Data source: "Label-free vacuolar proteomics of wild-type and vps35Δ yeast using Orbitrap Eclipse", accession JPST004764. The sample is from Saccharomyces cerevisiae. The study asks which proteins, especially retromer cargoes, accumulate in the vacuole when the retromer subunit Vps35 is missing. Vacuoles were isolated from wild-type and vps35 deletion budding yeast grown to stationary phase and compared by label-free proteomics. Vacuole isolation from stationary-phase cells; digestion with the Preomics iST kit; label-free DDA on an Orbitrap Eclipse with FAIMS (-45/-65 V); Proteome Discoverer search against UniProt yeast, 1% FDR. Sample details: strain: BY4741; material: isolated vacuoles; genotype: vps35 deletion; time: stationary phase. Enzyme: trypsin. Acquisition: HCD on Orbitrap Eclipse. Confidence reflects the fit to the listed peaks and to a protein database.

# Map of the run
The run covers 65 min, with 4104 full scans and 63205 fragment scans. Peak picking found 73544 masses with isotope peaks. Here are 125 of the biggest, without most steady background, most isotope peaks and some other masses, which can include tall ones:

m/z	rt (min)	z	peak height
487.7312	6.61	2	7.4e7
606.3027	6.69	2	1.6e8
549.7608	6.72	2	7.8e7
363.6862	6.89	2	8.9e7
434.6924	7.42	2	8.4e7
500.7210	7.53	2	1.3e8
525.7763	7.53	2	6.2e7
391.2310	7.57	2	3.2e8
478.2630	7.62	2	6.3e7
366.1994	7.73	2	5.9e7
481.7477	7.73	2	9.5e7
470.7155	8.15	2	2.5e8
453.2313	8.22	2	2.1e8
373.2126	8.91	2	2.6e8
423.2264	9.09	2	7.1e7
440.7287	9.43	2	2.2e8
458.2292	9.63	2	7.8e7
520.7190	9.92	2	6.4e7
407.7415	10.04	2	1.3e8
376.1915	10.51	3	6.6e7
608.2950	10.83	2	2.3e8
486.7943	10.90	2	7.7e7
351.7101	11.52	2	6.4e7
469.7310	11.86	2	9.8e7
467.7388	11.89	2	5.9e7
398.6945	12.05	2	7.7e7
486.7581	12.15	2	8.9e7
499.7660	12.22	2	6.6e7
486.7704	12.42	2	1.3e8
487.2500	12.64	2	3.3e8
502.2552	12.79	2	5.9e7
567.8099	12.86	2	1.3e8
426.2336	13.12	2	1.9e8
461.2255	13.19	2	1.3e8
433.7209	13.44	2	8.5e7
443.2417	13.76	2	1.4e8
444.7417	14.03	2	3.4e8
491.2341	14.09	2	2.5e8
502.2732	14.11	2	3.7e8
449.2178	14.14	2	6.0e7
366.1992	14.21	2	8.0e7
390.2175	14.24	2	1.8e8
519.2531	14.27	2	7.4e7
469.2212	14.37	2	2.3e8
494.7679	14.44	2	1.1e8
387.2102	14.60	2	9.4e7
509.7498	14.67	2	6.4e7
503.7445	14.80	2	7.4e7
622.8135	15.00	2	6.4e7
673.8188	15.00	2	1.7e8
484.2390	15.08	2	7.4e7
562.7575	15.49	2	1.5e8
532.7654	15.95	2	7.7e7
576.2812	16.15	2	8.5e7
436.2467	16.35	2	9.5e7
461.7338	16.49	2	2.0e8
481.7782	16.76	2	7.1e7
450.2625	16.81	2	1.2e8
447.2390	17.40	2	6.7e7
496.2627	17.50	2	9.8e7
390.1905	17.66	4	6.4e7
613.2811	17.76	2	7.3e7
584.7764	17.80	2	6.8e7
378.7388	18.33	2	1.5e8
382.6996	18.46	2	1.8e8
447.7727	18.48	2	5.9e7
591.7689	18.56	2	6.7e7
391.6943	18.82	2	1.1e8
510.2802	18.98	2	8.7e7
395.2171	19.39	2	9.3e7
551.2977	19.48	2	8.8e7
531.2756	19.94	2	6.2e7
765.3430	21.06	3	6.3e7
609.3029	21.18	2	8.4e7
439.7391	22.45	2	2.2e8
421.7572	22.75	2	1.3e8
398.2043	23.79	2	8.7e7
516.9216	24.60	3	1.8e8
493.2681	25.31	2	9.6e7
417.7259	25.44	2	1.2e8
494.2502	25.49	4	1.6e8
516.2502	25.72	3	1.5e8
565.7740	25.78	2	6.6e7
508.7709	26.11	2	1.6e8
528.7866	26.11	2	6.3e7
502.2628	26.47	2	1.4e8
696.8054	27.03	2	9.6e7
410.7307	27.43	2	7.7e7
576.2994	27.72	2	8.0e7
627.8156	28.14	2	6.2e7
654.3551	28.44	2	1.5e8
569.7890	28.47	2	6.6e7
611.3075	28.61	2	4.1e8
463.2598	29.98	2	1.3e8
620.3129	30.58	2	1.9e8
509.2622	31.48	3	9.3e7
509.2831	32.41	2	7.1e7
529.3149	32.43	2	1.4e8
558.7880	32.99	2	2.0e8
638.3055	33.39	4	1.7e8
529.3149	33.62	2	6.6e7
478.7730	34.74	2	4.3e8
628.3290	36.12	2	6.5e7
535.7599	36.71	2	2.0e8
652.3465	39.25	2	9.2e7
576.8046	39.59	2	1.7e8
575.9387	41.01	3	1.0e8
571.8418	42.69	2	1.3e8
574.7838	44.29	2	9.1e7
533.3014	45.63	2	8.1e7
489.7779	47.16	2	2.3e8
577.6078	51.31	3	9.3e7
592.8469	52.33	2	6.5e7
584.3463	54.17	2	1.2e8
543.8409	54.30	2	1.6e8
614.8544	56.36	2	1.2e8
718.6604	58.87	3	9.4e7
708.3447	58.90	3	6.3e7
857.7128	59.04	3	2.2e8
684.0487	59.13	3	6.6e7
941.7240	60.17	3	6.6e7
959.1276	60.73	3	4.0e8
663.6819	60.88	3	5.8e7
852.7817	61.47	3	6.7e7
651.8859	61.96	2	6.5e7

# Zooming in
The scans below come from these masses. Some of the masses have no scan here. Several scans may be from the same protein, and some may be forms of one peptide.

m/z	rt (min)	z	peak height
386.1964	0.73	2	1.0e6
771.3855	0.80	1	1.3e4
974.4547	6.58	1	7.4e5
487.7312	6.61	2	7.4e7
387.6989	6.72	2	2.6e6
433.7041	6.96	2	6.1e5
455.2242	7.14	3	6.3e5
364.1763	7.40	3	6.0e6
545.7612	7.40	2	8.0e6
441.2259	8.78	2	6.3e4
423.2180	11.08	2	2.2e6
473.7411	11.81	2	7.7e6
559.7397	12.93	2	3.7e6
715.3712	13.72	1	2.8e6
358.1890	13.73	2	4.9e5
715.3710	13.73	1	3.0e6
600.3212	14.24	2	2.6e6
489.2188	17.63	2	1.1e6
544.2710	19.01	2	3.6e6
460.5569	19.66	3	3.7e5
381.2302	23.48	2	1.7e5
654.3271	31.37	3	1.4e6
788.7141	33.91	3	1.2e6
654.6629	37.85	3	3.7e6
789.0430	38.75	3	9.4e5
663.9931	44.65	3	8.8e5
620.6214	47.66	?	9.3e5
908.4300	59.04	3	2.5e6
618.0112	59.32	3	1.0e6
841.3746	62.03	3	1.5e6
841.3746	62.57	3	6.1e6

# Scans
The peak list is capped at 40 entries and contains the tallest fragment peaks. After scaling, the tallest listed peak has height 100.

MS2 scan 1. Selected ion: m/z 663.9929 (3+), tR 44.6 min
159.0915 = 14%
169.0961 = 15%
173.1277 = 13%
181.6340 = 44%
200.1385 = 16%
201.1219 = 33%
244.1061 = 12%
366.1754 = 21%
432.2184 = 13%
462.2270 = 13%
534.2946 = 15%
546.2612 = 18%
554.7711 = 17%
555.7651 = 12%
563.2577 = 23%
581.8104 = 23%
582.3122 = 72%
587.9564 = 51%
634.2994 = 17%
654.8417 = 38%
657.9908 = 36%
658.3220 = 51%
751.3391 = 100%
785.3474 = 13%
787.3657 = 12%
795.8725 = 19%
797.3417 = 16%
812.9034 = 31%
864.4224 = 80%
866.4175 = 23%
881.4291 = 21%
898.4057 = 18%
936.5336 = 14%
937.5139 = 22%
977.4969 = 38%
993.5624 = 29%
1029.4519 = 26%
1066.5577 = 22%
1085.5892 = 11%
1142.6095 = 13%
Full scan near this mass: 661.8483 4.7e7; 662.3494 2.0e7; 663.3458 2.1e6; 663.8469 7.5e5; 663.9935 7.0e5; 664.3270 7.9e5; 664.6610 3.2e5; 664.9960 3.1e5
Peak identities:
- 201.1219: a2
- 366.1754: b3
- 432.2184: y3
- 554.7711: b9-18(2+)
- 563.2577: y4
- 581.8104: y9(2+)
- 587.9564: y14(3+)
- 657.9908: prec-18(3+)
- 658.3220: prec-17(3+)
- 751.3391: y6
- 812.9034: y13(2+)
- 864.4224: y7
- 881.4291: y14(2+)
- 977.4969: y8
Match: EVHGEFEK[+57.0215]LLSTMQER, probability 0.70

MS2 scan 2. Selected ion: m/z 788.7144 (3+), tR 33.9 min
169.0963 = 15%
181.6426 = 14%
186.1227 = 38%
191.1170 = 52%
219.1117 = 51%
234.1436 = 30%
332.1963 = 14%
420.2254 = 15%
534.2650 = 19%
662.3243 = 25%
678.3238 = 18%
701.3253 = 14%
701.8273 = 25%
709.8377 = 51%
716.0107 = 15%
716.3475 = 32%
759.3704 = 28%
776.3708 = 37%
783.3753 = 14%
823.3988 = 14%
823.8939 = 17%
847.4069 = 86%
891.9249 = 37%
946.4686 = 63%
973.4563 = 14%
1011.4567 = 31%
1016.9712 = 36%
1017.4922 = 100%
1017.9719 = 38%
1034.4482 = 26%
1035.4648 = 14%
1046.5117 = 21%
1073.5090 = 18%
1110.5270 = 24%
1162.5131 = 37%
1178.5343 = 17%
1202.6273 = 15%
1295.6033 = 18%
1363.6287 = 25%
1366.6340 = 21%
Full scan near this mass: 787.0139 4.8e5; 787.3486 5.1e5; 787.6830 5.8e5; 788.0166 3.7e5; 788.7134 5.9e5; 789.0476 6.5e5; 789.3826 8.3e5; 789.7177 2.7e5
Peak identities:
- 191.1170: a2
- 219.1117: b2
- 234.1436: y2
- 332.1963: b3
- 420.2254: y3
- 534.2650: y4
- 662.3243: y6
- 701.3253: b12-17(2+)
- 709.8377: b12(2+)
- 716.0107: y19(3+)
- 716.3475: y19(3+) M+1
- 759.3704: b13(2+)
- 776.3708: y7
- 823.3988: y15(2+)
- 823.8939: y15(2+) M+1
- 847.4069: y8
- 891.9249: y16(2+)
- 946.4686: y9
- 973.4563: y17(2+)
- 1016.9712: y18(2+)
- 1034.4482: b9
- 1073.5090: y19(2+)
- 1162.5131: b10
- 1202.6273: y11
Match: AFISYHDEAQK[+57.0215]AVANGANWSK, probability 0.75

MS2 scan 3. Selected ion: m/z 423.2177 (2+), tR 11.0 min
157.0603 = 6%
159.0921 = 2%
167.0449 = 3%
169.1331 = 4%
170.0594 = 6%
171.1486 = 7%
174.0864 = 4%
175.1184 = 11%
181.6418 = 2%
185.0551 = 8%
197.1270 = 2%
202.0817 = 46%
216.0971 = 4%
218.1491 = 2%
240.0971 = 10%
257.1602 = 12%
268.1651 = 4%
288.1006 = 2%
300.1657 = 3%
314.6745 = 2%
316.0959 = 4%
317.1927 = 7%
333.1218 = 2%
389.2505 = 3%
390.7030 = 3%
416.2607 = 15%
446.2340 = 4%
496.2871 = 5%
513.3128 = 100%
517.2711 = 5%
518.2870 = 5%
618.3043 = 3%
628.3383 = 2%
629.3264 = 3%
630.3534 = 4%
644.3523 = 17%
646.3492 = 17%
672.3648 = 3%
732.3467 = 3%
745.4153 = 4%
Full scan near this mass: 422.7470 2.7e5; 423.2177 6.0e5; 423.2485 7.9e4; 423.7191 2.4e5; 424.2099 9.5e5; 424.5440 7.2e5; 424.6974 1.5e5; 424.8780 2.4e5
Peak identities:
- 169.1331: int(PV-28)
- 174.0864: a2
- 175.1184: y1
- 185.0551: b2-17
- 197.1270: int(PV)
- 202.0817: b2
- 257.1602: y5(2+)
- 268.1651: int(PVA)
- 300.1657: y3-17
- 316.0959: b3-17
- 317.1927: y3
- 333.1218: b3
- 416.2607: y4
- 496.2871: y5-17
- 513.3128: y5
- 644.3523: y6
Match: SNMPVAAR, probability 0.99

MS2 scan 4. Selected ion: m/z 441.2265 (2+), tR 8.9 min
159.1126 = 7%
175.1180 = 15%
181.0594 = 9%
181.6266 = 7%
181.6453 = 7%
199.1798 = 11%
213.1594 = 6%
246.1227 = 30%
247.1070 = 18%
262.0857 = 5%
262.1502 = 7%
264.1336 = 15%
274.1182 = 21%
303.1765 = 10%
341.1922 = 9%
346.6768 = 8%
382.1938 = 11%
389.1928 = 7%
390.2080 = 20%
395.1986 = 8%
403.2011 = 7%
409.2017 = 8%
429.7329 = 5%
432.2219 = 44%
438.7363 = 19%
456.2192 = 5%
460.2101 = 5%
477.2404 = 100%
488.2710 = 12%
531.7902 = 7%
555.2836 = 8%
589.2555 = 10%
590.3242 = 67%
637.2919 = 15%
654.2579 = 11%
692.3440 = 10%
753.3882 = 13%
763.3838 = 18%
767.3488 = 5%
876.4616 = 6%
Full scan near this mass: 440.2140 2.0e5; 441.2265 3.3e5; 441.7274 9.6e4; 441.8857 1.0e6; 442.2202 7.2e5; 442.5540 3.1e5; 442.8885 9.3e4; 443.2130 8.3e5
Peak identities:
- 175.1180: y1
- 264.1336: a2
- 274.1182: b2-18
- 303.1765: y3
- 390.2080: y4
- 432.2219: prec-18(2+)
- 460.2101: y5-17
- 477.2404: y5
- 590.3242: y6
- 753.3882: y7
Match: QYISSGAR, probability 0.99

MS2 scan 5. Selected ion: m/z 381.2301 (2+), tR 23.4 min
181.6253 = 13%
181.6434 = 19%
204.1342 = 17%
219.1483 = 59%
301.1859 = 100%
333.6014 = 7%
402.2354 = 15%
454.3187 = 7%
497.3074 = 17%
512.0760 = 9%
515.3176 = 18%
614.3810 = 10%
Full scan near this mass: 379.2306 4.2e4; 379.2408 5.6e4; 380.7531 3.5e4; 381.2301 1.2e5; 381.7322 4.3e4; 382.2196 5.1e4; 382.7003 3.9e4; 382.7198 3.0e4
Peak identities:
- 204.1342: y2
- 219.1483: a2
- 301.1859: y3
- 402.2354: y4
- 497.3074: y5-18
- 515.3176: y5
- 614.3810: y6
Match: FVLTPGK, probability 0.99

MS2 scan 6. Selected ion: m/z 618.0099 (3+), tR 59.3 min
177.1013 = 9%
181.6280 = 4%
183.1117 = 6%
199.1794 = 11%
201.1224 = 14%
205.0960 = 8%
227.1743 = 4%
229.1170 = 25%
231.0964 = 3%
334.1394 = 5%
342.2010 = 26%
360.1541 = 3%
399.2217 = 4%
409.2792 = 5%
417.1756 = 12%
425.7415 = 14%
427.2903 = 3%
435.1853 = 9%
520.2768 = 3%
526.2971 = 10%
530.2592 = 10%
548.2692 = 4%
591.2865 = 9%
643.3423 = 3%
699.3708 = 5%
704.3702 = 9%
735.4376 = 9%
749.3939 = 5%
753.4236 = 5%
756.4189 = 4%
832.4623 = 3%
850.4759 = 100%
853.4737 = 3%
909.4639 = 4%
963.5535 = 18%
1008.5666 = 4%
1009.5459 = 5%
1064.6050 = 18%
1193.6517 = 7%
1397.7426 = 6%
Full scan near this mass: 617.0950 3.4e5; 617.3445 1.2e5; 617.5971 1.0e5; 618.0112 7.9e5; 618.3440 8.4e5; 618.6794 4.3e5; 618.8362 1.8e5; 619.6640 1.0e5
Peak identities:
- 177.1013: int(GF-28)
- 199.1794: int(LI-28)
- 201.1224: a2
- 205.0960: int(GF)
- 227.1743: int(LI)
- 229.1170: b2
- 231.0964: int(ET)
- 334.1394: int(GFE)
- 342.2010: b3
- 399.2217: int(DLIG)
- 425.7415: y7(2+)
- 435.1853: int(GFET)
- 526.2971: y4
- 591.2865: int(PNIHE)
- 699.3708: y12(2+)
- 704.3702: int(PNIHEL)
- 753.4236: y6
- 832.4623: y7-18
- 850.4759: y7
- 963.5535: y8
- 1064.6050: y9
- 1193.6517: y10
- 1397.7426: y12
Match: LDLIGFETIPNIHELK, probability 0.99

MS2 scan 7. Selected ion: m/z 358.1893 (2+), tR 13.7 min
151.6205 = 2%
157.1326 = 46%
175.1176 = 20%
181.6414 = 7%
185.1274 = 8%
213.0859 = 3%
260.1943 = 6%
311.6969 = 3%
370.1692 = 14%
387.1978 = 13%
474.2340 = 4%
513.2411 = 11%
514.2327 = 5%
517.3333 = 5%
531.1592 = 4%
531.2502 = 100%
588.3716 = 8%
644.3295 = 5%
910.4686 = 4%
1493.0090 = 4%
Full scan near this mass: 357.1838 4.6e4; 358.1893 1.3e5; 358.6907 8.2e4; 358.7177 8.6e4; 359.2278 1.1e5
Peak identities:
- 157.1326: a2
- 175.1176: y1
- 185.1274: b2
- 213.0859: int(PD)
- 370.1692: y3-17
- 387.1978: y3
- 474.2340: y4
- 513.2411: y5-18
- 514.2327: y5-17
- 531.2502: y5
- 644.3295: y6
Match: ALGSPDR, probability 0.99

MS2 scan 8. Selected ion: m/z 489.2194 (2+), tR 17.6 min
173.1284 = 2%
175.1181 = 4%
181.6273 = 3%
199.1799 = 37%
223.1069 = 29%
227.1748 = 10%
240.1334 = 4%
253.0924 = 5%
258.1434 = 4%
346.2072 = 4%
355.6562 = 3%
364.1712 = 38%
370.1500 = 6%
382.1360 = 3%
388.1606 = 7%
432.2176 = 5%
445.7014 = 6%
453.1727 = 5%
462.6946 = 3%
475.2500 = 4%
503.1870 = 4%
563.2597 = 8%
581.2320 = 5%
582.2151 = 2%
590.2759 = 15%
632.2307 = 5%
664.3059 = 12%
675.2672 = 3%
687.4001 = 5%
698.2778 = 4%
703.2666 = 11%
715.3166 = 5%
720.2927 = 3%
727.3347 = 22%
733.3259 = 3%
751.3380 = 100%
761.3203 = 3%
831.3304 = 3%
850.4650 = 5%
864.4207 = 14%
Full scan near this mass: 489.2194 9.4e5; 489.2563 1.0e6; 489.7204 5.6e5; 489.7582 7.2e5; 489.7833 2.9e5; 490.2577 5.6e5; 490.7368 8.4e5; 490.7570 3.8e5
Peak identities:
- 223.1069: a2
- 258.1434: y2-17
- 346.2072: y3
- 355.6562: y6-17(2+)
- 364.1712: y6(2+)
- 370.1500: b3-18
- 382.1360: int(HDE)
- 388.1606: b3
- 445.7014: y7(2+)
- 453.1727: int(HDEA)
- 475.2500: y4
- 503.1870: b4
- 590.2759: y5
- 632.2307: b5
- 675.2672: a6
- 703.2666: b6
- 727.3347: y6
- 831.3304: b7
Match: SYHDEAQK, probability 0.99

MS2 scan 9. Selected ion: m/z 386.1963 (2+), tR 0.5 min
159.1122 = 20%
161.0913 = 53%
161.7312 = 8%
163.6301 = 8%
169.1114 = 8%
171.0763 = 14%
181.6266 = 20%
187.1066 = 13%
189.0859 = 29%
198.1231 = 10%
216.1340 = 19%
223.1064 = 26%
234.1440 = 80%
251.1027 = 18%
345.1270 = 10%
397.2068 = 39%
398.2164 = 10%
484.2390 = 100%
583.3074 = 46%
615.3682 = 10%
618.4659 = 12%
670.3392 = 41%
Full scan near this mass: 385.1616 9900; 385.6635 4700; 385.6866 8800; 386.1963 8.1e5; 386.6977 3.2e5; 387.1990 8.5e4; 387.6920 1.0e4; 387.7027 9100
Peak identities:
- 159.1122: int(SV-28)
- 161.0913: a2
- 171.0763: b2-18
- 187.1066: int(SV)
- 189.0859: b2
- 216.1340: y2-18
- 223.1064: int(SY-28)
- 234.1440: y2
- 251.1027: int(SY)
- 397.2068: y3
- 484.2390: y4
- 583.3074: y5
- 670.3392: y6
Match: TSVSYSK, probability 0.99

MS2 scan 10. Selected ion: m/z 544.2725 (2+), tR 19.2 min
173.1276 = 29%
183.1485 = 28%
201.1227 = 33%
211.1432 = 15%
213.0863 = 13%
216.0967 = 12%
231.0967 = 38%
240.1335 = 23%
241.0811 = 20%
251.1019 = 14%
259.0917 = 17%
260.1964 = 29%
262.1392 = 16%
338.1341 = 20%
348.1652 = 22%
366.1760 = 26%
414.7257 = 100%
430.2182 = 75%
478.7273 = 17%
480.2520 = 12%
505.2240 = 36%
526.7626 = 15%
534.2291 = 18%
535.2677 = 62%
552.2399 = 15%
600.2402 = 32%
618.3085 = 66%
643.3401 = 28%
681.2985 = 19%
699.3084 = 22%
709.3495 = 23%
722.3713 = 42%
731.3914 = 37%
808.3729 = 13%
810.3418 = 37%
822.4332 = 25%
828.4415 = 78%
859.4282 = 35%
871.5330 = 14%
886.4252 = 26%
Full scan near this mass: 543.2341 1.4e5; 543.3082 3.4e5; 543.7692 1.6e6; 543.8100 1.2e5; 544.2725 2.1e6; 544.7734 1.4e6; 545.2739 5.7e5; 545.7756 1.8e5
Peak identities:
- 201.1227: a2
- 260.1964: y2
- 348.1652: b3-18
- 366.1760: b3
- 430.2182: y7(2+)
- 478.7273: b8(2+)
- 534.2291: b5-18
- 535.2677: prec-18(2+)
- 552.2399: b5
- 681.2985: b6-18
- 699.3084: b6
- 722.3713: y6
- 810.3418: b7-18
- 859.4282: y7
Match: EVHGEFEKL, probability 0.99

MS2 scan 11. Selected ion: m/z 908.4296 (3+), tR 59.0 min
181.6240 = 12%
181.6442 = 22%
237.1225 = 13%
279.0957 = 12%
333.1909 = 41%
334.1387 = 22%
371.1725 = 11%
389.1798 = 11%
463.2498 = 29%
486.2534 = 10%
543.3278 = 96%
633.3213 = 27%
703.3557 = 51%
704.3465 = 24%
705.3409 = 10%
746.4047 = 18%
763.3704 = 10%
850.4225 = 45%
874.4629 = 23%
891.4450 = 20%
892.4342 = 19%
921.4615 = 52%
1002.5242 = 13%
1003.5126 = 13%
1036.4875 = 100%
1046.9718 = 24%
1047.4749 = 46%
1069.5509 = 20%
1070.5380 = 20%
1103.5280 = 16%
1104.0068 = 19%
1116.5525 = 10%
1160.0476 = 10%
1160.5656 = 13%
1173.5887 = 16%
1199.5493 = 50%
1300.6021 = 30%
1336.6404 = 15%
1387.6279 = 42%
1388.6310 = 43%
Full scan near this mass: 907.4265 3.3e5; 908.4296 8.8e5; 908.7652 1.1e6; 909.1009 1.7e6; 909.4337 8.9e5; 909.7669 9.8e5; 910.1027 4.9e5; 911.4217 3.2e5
Peak identities:
- 279.0957: int(YD)
- 333.1909: y2
- 334.1387: int(DAF)
- 371.1725: int(C[+57.0215]PI)
- 486.2534: b4
- 543.3278: y4
- 633.3213: b5
- 703.3557: y5
- 746.4047: b6
- 850.4225: y6
- 874.4629: b7
- 921.4615: y7
- 1002.5242: b8
- 1036.4875: y8
- 1173.5887: b10
- 1199.5493: y9
- 1300.6021: y10
- 1336.6404: b11
- 1387.6279: y11
- 1388.6310: y11 M+1
Match: IKEDFLQQNGYSTYDAFC[+57.0215]PIWK, probability 0.99

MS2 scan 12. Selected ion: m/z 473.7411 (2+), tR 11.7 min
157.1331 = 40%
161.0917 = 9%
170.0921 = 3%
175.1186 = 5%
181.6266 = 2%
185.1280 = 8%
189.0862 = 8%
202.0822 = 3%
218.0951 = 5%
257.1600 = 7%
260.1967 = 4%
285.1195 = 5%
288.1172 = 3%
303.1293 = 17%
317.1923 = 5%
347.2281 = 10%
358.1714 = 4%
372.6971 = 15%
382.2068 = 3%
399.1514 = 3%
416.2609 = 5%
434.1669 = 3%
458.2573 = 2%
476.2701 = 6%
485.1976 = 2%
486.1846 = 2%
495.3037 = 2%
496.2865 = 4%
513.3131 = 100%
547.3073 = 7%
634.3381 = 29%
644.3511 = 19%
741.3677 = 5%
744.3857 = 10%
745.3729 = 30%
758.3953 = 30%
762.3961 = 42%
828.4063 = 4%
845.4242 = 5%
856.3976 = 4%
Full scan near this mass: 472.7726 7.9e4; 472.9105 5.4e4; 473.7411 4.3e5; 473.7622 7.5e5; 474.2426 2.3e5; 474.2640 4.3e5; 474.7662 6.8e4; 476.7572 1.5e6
Compared with scan 3, the neutral mass is about 101.05 Da heavier. The peaks in common include scan 3's y1, y3, y4, y5, y5(2+) and y6. Shifted by that mass: that scan's b2 to 303.1293 (b3 here), b3 to 434.1669 (b4 here).
Peak identities:
- 161.0917: a2
- 175.1186: y1
- 189.0862: b2
- 202.0822: int(SN)
- 257.1600: y5(2+)
- 285.1195: b3-18
- 303.1293: b3
- 317.1923: y3
- 416.2609: y4
- 434.1669: b4
- 496.2865: y5-17
- 513.3131: y5
- 644.3511: y6
- 741.3677: y7-17
- 758.3953: y7
- 828.4063: y8-17
- 845.4242: y8
Match: TSNMPVAAR, probability 0.99

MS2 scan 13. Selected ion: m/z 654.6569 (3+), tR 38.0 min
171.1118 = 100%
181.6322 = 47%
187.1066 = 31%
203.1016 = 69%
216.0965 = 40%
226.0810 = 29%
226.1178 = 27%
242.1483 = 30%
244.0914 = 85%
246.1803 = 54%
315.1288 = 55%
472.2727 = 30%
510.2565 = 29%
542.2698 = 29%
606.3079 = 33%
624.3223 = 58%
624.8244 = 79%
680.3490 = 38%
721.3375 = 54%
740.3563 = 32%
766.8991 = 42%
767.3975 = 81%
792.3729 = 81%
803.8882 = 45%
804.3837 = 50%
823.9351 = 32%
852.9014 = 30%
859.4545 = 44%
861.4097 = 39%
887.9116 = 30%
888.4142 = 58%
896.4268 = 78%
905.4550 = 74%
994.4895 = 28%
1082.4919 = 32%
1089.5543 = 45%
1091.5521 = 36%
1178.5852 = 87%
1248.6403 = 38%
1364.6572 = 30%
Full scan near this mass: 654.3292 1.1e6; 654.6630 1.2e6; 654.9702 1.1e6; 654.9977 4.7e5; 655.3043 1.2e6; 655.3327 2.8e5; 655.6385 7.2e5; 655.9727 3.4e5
Peak identities:
- 171.1118: b2
- 242.1483: b3
- 246.1803: y2
- 606.3079: y6
- 721.3375: y7
- 792.3729: y8
- 803.8882: y15(2+)
- 804.3837: y15(2+) M+1
- 887.9116: y17-17(2+)
- 888.4142: y17-17(2+) M+1
- 896.4268: y17(2+)
- 905.4550: y9
- 1091.5521: y10
- 1178.5852: y11
- 1364.6572: y12
Match: AVANGANWSK[+58.0055]LADSTGDVK, probability 0.75

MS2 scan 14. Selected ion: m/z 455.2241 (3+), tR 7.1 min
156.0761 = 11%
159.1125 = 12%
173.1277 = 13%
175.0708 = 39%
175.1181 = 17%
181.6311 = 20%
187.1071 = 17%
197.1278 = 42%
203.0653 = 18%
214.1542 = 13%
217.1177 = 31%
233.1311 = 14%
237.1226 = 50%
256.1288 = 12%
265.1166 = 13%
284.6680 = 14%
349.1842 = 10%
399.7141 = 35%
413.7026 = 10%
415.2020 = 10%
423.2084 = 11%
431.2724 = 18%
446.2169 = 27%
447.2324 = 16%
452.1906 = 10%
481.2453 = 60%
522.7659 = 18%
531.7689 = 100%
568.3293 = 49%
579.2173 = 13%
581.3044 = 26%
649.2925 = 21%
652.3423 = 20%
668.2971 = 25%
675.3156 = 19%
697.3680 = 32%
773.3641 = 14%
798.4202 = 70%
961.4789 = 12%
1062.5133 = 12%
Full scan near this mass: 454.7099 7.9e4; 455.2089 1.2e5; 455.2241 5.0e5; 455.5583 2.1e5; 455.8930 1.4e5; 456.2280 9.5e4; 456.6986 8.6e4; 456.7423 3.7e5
Peak identities:
- 159.1125: int(SV-28)
- 175.0708: a2
- 175.1181: y1
- 187.1071: int(SV)
- 203.0653: b2
- 237.1226: int(TY-28)
- 265.1166: int(TY)
- 284.6680: y4(2+)
- 349.1842: y5(2+)
- 399.7141: y6(2+)
- 431.2724: y3
- 481.2453: y7(2+)
- 522.7659: y8-18(2+)
- 531.7689: y8(2+)
- 568.3293: y4
- 581.3044: y9(2+)
- 697.3680: y5
- 798.4202: y6
- 961.4789: y7
- 1062.5133: y8
Match: DSVTYTEHAK[+57.0215]R, probability 0.70

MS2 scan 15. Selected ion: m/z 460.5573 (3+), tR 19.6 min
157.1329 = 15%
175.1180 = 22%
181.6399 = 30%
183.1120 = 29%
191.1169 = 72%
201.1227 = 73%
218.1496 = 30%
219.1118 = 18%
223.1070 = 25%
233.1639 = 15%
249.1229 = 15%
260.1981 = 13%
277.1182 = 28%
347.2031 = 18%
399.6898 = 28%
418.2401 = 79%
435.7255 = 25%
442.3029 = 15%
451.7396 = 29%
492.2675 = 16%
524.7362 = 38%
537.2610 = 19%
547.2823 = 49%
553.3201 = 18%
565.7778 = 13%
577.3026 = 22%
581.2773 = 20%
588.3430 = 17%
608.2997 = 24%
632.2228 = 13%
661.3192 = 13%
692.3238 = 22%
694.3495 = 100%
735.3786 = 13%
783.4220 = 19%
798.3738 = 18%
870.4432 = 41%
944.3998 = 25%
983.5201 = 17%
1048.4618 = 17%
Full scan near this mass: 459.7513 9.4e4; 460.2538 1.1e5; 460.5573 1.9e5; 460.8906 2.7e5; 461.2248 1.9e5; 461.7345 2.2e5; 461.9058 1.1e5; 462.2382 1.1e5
Peak identities:
- 191.1169: a2
- 201.1227: y2-17
- 218.1496: y2
- 219.1118: b2
- 399.6898: y7(2+)
- 524.7362: y9(2+)
- 581.2773: y10(2+)
- 661.3192: y6
- 798.3738: y7
- 944.3998: y8-17
- 1048.4618: y9
Match: AFISYHDEAQKA, probability 0.80

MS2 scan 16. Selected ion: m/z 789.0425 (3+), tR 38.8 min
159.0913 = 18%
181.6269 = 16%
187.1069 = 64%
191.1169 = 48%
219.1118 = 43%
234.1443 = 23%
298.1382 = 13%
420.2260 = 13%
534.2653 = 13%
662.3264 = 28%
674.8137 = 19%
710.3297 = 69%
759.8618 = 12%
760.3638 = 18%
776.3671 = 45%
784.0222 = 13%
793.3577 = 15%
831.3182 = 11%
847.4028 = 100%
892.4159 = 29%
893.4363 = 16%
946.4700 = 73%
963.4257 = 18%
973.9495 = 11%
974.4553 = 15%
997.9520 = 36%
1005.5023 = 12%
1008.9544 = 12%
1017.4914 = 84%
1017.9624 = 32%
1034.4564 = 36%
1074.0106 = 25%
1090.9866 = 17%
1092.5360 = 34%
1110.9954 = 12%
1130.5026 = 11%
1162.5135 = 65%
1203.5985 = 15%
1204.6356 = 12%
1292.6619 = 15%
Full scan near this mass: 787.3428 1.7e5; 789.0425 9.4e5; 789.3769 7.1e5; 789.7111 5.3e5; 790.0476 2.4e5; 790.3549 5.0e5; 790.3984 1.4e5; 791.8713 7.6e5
Peak identities:
- 159.0913: Imm-W
- 191.1169: a2
- 219.1118: b2
- 234.1443: y2
- 420.2260: y3
- 534.2653: y4
- 662.3264: y6
- 674.8137: b11(2+)
- 710.3297: b12(2+)
- 759.8618: b13(2+)
- 760.3638: b13(2+) M+1
- 776.3671: y7
- 847.4028: y8
- 892.4159: y16(2+)
- 946.4700: y9
- 963.4257: b8
- 973.9495: y17(2+)
- 974.4553: y17(2+) M+1
- 1008.9544: y18-17(2+)
- 1034.4564: b9
- 1074.0106: y19(2+)
- 1162.5135: b10
- 1203.5985: y11
Match: AFISYHDEAQK[+58.0055]AVANGANWSK, probability 0.75

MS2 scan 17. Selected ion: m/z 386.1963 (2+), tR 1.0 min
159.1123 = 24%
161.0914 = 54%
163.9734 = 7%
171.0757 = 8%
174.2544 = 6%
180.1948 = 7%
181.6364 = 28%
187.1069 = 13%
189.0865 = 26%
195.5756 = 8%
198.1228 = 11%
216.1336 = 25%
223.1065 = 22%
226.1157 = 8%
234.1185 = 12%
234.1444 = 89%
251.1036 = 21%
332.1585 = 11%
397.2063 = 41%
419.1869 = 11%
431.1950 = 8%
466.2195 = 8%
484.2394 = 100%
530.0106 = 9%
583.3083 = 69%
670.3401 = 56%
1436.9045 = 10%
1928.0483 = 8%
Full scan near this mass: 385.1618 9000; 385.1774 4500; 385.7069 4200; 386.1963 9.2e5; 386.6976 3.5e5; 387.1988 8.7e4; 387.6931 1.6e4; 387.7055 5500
The same precursor as scan 9 and at about the same time. The peaks in common include that scan's b2, y2, y3, y4, y5 and y6.
Peak identities:
- 159.1123: int(SV-28)
- 161.0914: a2
- 171.0757: b2-18
- 187.1069: int(SV)
- 189.0865: b2
- 216.1336: y2-18
- 223.1065: int(SY-28)
- 234.1444: y2
- 251.1036: int(SY)
- 397.2063: y3
- 484.2394: y4
- 583.3083: y5
- 670.3401: y6
Match: TSVSYSK, probability 0.99

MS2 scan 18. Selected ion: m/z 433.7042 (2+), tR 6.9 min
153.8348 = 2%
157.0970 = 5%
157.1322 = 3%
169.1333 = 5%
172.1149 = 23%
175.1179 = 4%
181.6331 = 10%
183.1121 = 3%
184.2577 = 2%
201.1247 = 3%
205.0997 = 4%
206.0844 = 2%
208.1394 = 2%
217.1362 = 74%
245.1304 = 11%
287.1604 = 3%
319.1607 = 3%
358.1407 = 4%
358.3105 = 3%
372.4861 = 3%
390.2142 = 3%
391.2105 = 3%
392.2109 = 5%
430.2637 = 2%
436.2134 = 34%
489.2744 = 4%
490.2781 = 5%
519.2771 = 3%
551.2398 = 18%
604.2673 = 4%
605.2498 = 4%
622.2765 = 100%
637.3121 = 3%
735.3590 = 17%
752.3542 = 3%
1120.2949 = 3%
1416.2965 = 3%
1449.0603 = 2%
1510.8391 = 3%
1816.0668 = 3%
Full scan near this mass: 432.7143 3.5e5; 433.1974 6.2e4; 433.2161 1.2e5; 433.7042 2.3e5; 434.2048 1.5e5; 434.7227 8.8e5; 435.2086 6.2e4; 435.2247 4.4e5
Peak identities:
- 175.1179: y1
- 217.1362: a2
- 245.1304: b2
- 436.2134: y4
- 551.2398: y5
- 604.2673: y6-18
- 622.2765: y6
- 735.3590: y7
Match: MIADSSSR, probability 0.99

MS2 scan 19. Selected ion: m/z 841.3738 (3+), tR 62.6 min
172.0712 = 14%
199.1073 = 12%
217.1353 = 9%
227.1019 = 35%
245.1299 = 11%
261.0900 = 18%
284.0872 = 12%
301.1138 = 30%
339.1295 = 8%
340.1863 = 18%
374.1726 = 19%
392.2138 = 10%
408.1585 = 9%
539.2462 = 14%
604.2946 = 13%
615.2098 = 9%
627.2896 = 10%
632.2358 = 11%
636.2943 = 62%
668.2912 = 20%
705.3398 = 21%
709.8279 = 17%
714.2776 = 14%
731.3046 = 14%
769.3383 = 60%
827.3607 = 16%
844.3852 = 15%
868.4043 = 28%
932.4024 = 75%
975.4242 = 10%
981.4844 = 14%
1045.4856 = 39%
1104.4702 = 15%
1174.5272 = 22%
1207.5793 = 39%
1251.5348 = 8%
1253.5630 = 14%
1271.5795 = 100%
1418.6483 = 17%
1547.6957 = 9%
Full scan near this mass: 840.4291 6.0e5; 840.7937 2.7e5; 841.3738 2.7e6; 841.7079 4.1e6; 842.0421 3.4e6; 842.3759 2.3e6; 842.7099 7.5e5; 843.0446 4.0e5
Peak identities:
- 172.0712: b2
- 199.1073: int(PE-28)
- 217.1353: int(LM-28)
- 227.1019: int(PE)
- 245.1299: int(LM)
- 261.0900: int(EM)
- 284.0872: b3-17
- 301.1138: b3
- 340.1863: int(PEL)
- 374.1726: int(LME)
- 392.2138: y4
- 408.1585: int(MEF)
- 539.2462: y5
- 604.2946: y6-64
- 615.2098: b6-17
- 627.2896: y11-18(2+)
- 632.2358: b6
- 636.2943: y11(2+)
- 668.2912: y6
- 705.3398: y7-64
- 709.8279: y12(2+)
- 714.2776: b7-17
- 731.3046: b7
- 769.3383: y7
- 827.3607: b8-17
- 844.3852: b8
- 868.4043: y8-64
- 932.4024: y8
- 975.4242: b9
- 981.4844: y9-64
- 1045.4856: y9
- 1104.4702: b10
- 1174.5272: y10
- 1207.5793: y11-64
- 1251.5348: b11
- 1253.5630: y11-18
- 1271.5795: y11
- 1418.6483: y12
- 1547.6957: y13
Match: GNEMAEVLMEFPELYTEM[+15.9949]SGTK, probability 0.99

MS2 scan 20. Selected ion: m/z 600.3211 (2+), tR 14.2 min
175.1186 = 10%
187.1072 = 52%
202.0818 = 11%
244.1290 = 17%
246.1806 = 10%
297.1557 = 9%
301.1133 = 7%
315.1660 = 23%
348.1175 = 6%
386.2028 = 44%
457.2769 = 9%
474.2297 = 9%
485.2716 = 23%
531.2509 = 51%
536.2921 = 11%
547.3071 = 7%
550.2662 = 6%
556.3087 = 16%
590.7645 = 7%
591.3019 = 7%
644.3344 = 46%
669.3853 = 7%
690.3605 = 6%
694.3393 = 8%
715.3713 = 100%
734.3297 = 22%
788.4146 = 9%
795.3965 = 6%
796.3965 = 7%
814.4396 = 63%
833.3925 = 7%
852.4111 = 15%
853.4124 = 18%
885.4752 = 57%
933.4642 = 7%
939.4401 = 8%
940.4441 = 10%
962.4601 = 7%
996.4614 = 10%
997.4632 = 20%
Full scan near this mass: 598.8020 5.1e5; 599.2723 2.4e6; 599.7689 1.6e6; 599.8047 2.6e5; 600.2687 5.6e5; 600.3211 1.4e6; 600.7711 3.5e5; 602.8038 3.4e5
Against scan 7, the neutral mass is about 484.26 Da heavier. The peaks in common include scan 7's y1, y4, y5 and y6. Shifted by that mass: that scan's b2 to 669.3853 (b7 here).
Peak identities:
- 175.1186: y1
- 244.1290: int(GK[+58.0055])
- 297.1557: b3-18
- 315.1660: b3
- 386.2028: b4
- 457.2769: a5
- 474.2297: y4
- 485.2716: b5
- 531.2509: y5
- 536.2921: y10(2+)
- 556.3087: b6
- 644.3344: y6
- 669.3853: b7
- 715.3713: y7
- 814.4396: y8
- 885.4752: y9
Match: AGK[+58.0055]AVALGSPDR, probability 0.75

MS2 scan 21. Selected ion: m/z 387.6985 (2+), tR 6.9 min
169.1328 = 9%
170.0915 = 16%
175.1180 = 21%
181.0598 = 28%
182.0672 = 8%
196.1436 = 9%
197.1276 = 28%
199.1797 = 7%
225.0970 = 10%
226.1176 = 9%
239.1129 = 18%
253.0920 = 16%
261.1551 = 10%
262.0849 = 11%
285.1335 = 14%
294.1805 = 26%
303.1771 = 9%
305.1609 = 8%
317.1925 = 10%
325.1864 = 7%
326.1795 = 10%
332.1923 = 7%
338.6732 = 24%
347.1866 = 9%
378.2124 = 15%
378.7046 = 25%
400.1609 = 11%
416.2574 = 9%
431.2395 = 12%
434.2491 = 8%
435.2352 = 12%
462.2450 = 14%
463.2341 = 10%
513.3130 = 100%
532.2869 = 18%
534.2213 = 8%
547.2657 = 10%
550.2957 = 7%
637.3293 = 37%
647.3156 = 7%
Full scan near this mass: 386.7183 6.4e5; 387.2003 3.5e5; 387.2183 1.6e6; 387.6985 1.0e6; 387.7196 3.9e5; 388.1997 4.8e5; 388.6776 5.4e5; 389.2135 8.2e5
Relative to scan 3, this peptide measures about 71.04 Da lighter. Recurring here: that scan's y1, y3, y4 and y5. Shifted by that mass: that scan's b3 to 262.0849 (b2 here).
Peak identities:
- 175.1180: y1
- 262.0849: b2
- 317.1925: y3
- 416.2574: y4
- 513.3130: y5
Match: NM[+15.9949]PVAAR, probability 0.98

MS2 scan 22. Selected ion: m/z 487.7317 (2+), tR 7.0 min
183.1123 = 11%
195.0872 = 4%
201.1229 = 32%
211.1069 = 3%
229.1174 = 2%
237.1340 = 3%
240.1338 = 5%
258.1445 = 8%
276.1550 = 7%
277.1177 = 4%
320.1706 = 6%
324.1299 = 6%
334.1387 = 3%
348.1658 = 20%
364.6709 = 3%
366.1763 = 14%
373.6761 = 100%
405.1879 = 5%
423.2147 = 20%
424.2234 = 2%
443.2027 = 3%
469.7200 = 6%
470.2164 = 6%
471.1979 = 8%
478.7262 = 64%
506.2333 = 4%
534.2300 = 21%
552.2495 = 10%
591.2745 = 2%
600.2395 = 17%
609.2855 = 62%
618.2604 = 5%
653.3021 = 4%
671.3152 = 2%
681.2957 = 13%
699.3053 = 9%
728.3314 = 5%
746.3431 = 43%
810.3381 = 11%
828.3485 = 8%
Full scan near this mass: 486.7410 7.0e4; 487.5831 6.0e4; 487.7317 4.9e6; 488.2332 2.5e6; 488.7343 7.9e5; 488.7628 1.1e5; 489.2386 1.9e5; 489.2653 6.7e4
Against scan 10, this peptide measures about 113.08 Da lighter. The peaks in common include scan 10's b3 and b6. Shifted by that mass, divided by the ion's charge: scan 10's y6 to 609.2855 (y5 here), y7 to 746.3431 (y6 here), y7(2+) to 373.6761 (y6(2+) here).
Peak identities:
- 195.0872: int(HG)
- 201.1229: a2
- 211.1069: b2-18
- 229.1174: b2
- 237.1340: int(VH)
- 258.1445: y2-18
- 276.1550: y2
- 277.1177: int(EF)
- 324.1299: int(HGE)
- 334.1387: int(GEF)
- 348.1658: b3-18
- 364.6709: y6-18(2+)
- 366.1763: b3
- 373.6761: y6(2+)
- 405.1879: b4-18
- 423.2147: y7(2+)
- 471.1979: int(HGEF)
- 478.7262: prec-18(2+)
- 534.2300: b5-18
- 591.2745: y5-18
- 609.2855: y5
- 671.3152: a6
- 681.2957: b6-18
- 699.3053: b6
- 728.3314: y6-18
- 746.3431: y6
- 810.3381: b7-18
- 828.3485: b7
Match: EVHGEFEK, probability 0.99

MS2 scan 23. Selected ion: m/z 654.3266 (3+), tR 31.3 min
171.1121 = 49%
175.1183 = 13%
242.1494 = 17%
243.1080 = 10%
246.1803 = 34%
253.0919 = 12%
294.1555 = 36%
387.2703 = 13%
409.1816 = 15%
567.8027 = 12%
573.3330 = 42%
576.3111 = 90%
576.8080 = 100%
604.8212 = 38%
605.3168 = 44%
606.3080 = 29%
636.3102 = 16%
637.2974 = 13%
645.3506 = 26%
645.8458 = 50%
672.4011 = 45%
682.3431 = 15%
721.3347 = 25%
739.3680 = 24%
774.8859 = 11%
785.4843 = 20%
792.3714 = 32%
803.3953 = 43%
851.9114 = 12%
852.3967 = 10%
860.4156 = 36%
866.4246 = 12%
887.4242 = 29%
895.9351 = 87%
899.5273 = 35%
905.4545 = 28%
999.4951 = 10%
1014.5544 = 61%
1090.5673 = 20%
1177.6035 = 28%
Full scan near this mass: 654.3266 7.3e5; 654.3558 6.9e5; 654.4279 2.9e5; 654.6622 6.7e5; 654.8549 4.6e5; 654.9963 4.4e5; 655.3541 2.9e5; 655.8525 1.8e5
Peak identities:
- 171.1121: b2
- 242.1494: b3
- 243.1080: int(ANG)
- 246.1803: y2
- 606.3080: y6
- 682.3431: y12(2+)
- 721.3347: y7
- 739.3680: y13(2+)
- 774.8859: y14(2+)
- 792.3714: y8
- 803.3953: y15(2+)
- 851.9114: y16-17(2+)
- 860.4156: y16(2+)
- 887.4242: y17-17(2+)
- 895.9351: y17(2+)
- 905.4545: y9
- 1090.5673: y10
- 1177.6035: y11
Match: AVANGANWSK[+57.0215]LADSTGDVK, probability 0.75

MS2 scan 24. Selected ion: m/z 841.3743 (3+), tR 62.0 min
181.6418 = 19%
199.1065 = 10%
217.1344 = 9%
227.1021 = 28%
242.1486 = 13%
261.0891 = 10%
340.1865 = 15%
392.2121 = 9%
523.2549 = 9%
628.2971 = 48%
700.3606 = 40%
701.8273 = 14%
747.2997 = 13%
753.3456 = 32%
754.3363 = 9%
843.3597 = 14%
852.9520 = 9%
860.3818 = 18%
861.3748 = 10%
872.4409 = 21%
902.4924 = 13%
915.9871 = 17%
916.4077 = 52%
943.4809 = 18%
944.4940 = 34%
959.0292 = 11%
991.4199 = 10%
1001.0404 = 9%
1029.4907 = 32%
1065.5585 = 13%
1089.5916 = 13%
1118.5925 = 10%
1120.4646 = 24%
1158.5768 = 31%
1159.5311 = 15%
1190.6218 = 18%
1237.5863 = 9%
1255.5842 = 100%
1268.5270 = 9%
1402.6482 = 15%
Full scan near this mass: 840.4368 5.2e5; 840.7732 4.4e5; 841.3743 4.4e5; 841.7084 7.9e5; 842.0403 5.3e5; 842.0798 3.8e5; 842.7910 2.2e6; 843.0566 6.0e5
Peak identities:
- 199.1065: int(PE-28)
- 227.1021: int(PE)
- 261.0891: int(ME)
- 340.1865: int(PEL)
- 392.2121: y4
- 523.2549: y5
- 628.2971: y11(2+)
- 701.8273: y12(2+)
- 747.2997: b7
- 753.3456: y7
- 843.3597: b8-17
- 860.3818: b8
- 916.4077: y8
- 991.4199: b9
- 1029.4907: y9
- 1120.4646: b10
- 1237.5863: y11-18
- 1255.5842: y11
- 1402.6482: y12
Match: GNEM[+15.9949]AEVLMEFPELYTEMSGTK, probability 0.90

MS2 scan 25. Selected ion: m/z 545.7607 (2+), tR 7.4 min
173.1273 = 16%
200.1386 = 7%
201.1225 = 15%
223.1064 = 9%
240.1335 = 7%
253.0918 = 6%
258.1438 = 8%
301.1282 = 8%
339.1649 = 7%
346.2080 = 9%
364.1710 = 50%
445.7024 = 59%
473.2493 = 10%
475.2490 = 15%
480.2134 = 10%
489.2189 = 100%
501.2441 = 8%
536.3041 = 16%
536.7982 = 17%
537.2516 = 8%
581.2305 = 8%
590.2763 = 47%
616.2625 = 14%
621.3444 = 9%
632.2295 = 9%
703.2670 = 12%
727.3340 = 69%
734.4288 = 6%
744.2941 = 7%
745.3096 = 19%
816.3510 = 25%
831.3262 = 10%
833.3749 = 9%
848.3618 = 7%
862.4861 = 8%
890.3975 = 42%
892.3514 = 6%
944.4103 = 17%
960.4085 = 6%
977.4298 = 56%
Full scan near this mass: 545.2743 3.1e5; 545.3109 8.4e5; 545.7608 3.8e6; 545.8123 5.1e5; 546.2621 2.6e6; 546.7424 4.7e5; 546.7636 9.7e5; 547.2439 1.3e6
Relative to scan 8, the neutral mass is about 113.08 Da heavier. Recurring here: scan 8's y3, y4, y5, y6, y6(2+) and y7(2+). Moved by the same mass: that scan's b3 to 501.2441 (b4 here), b5 to 745.3096 (b6 here), b6 to 816.3510 (b7 here), b7 to 944.4103 (b8 here).
Peak identities:
- 173.1273: a2
- 201.1225: b2
- 253.0918: int(HD)
- 258.1438: y2-17
- 301.1282: int(YH)
- 346.2080: y3
- 364.1710: y6(2+)
- 445.7024: y7(2+)
- 473.2493: a4
- 475.2490: y4
- 480.2134: y8-18(2+)
- 489.2189: y8(2+)
- 501.2441: b4
- 537.2516: prec-17(2+)
- 590.2763: y5
- 727.3340: y6
- 745.3096: b6
- 816.3510: b7
- 890.3975: y7
- 944.4103: b8
- 960.4085: y8-17
- 977.4298: y8
Match: ISYHDEAQK, probability 0.99

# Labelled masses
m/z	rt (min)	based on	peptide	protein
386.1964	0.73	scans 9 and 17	TSVSYSK	VMA1
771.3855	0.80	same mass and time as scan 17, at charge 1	TSVSYSK	VMA1
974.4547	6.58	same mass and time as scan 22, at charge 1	EVHGEFEK	VMA1
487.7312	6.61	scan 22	EVHGEFEK	VMA1
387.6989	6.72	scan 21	NM[+15.9949]PVAAR	VMA1
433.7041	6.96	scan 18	MIADSSSR	VMA1
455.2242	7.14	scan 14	DSVTYTEHAK[+57.0215]R (uncertain)	HHF1, if the peptide is right
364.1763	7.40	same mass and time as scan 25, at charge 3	ISYHDEAQK	VMA1
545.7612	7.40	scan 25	ISYHDEAQK	VMA1
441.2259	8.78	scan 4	QYISSGAR	SAM4 (or a close relative)
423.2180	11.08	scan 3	SNMPVAAR	VMA1
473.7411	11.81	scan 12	TSNMPVAAR	VMA1
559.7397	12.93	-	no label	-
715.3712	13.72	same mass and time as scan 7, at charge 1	ALGSPDR	VMA1
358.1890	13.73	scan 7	ALGSPDR	VMA1
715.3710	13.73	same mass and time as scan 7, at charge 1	ALGSPDR	VMA1
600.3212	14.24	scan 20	AGK[+58.0055]AVALGSPDR (uncertain)	VMA1, if the peptide is right
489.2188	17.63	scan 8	SYHDEAQK	VMA1
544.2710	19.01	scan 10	EVHGEFEKL	VMA1
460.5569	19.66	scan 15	AFISYHDEAQKA (uncertain)	VMA1, if the peptide is right
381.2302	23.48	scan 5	FVLTPGK	EMP46
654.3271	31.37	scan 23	AVANGANWSK[+57.0215]LADSTGDVK (uncertain)	VMA1, if the peptide is right
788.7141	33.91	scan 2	AFISYHDEAQK[+57.0215]AVANGANWSK (uncertain)	VMA1, if the peptide is right
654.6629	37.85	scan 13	AVANGANWSK[+58.0055]LADSTGDVK (uncertain)	VMA1, if the peptide is right
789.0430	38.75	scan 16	AFISYHDEAQK[+58.0055]AVANGANWSK (uncertain)	VMA1, if the peptide is right
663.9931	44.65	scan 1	EVHGEFEK[+57.0215]LLSTMQER (uncertain)	VMA1, if the peptide is right
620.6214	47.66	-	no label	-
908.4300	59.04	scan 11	IKEDFLQQNGYSTYDAFC[+57.0215]PIWK	VMA1
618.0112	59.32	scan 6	LDLIGFETIPNIHELK	SAM4
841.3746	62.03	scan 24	GNEM[+15.9949]AEVLMEFPELYTEMSGTK	VMA1
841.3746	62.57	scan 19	GNEMAEVLMEFPELYTEM[+15.9949]SGTK	VMA1

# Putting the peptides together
- Scans 3, 7, 8, 9, 10, 11, 12, 17, 18, 19, 21, 22, 24 and 25: 12 peptides of V-type proton ATPase catalytic subunit A (VMA1, P17255). These scans cover residues 742-763, 776-784, 807-814, 855-861, 911-917, 976-997, 1006-1014 and 1050-1058 of its 1071 residues. Scans 1, 2, 13, 15, 16, 20 and 23 may belong here too.
- Scans 4 and 6: 2 peptides of Homocysteine S-methyltransferase 2 (SAM4, Q08985). These scans cover residues 167-182 and 294-301 of its 325 residues. 1 of the peptides could also come from a close relative.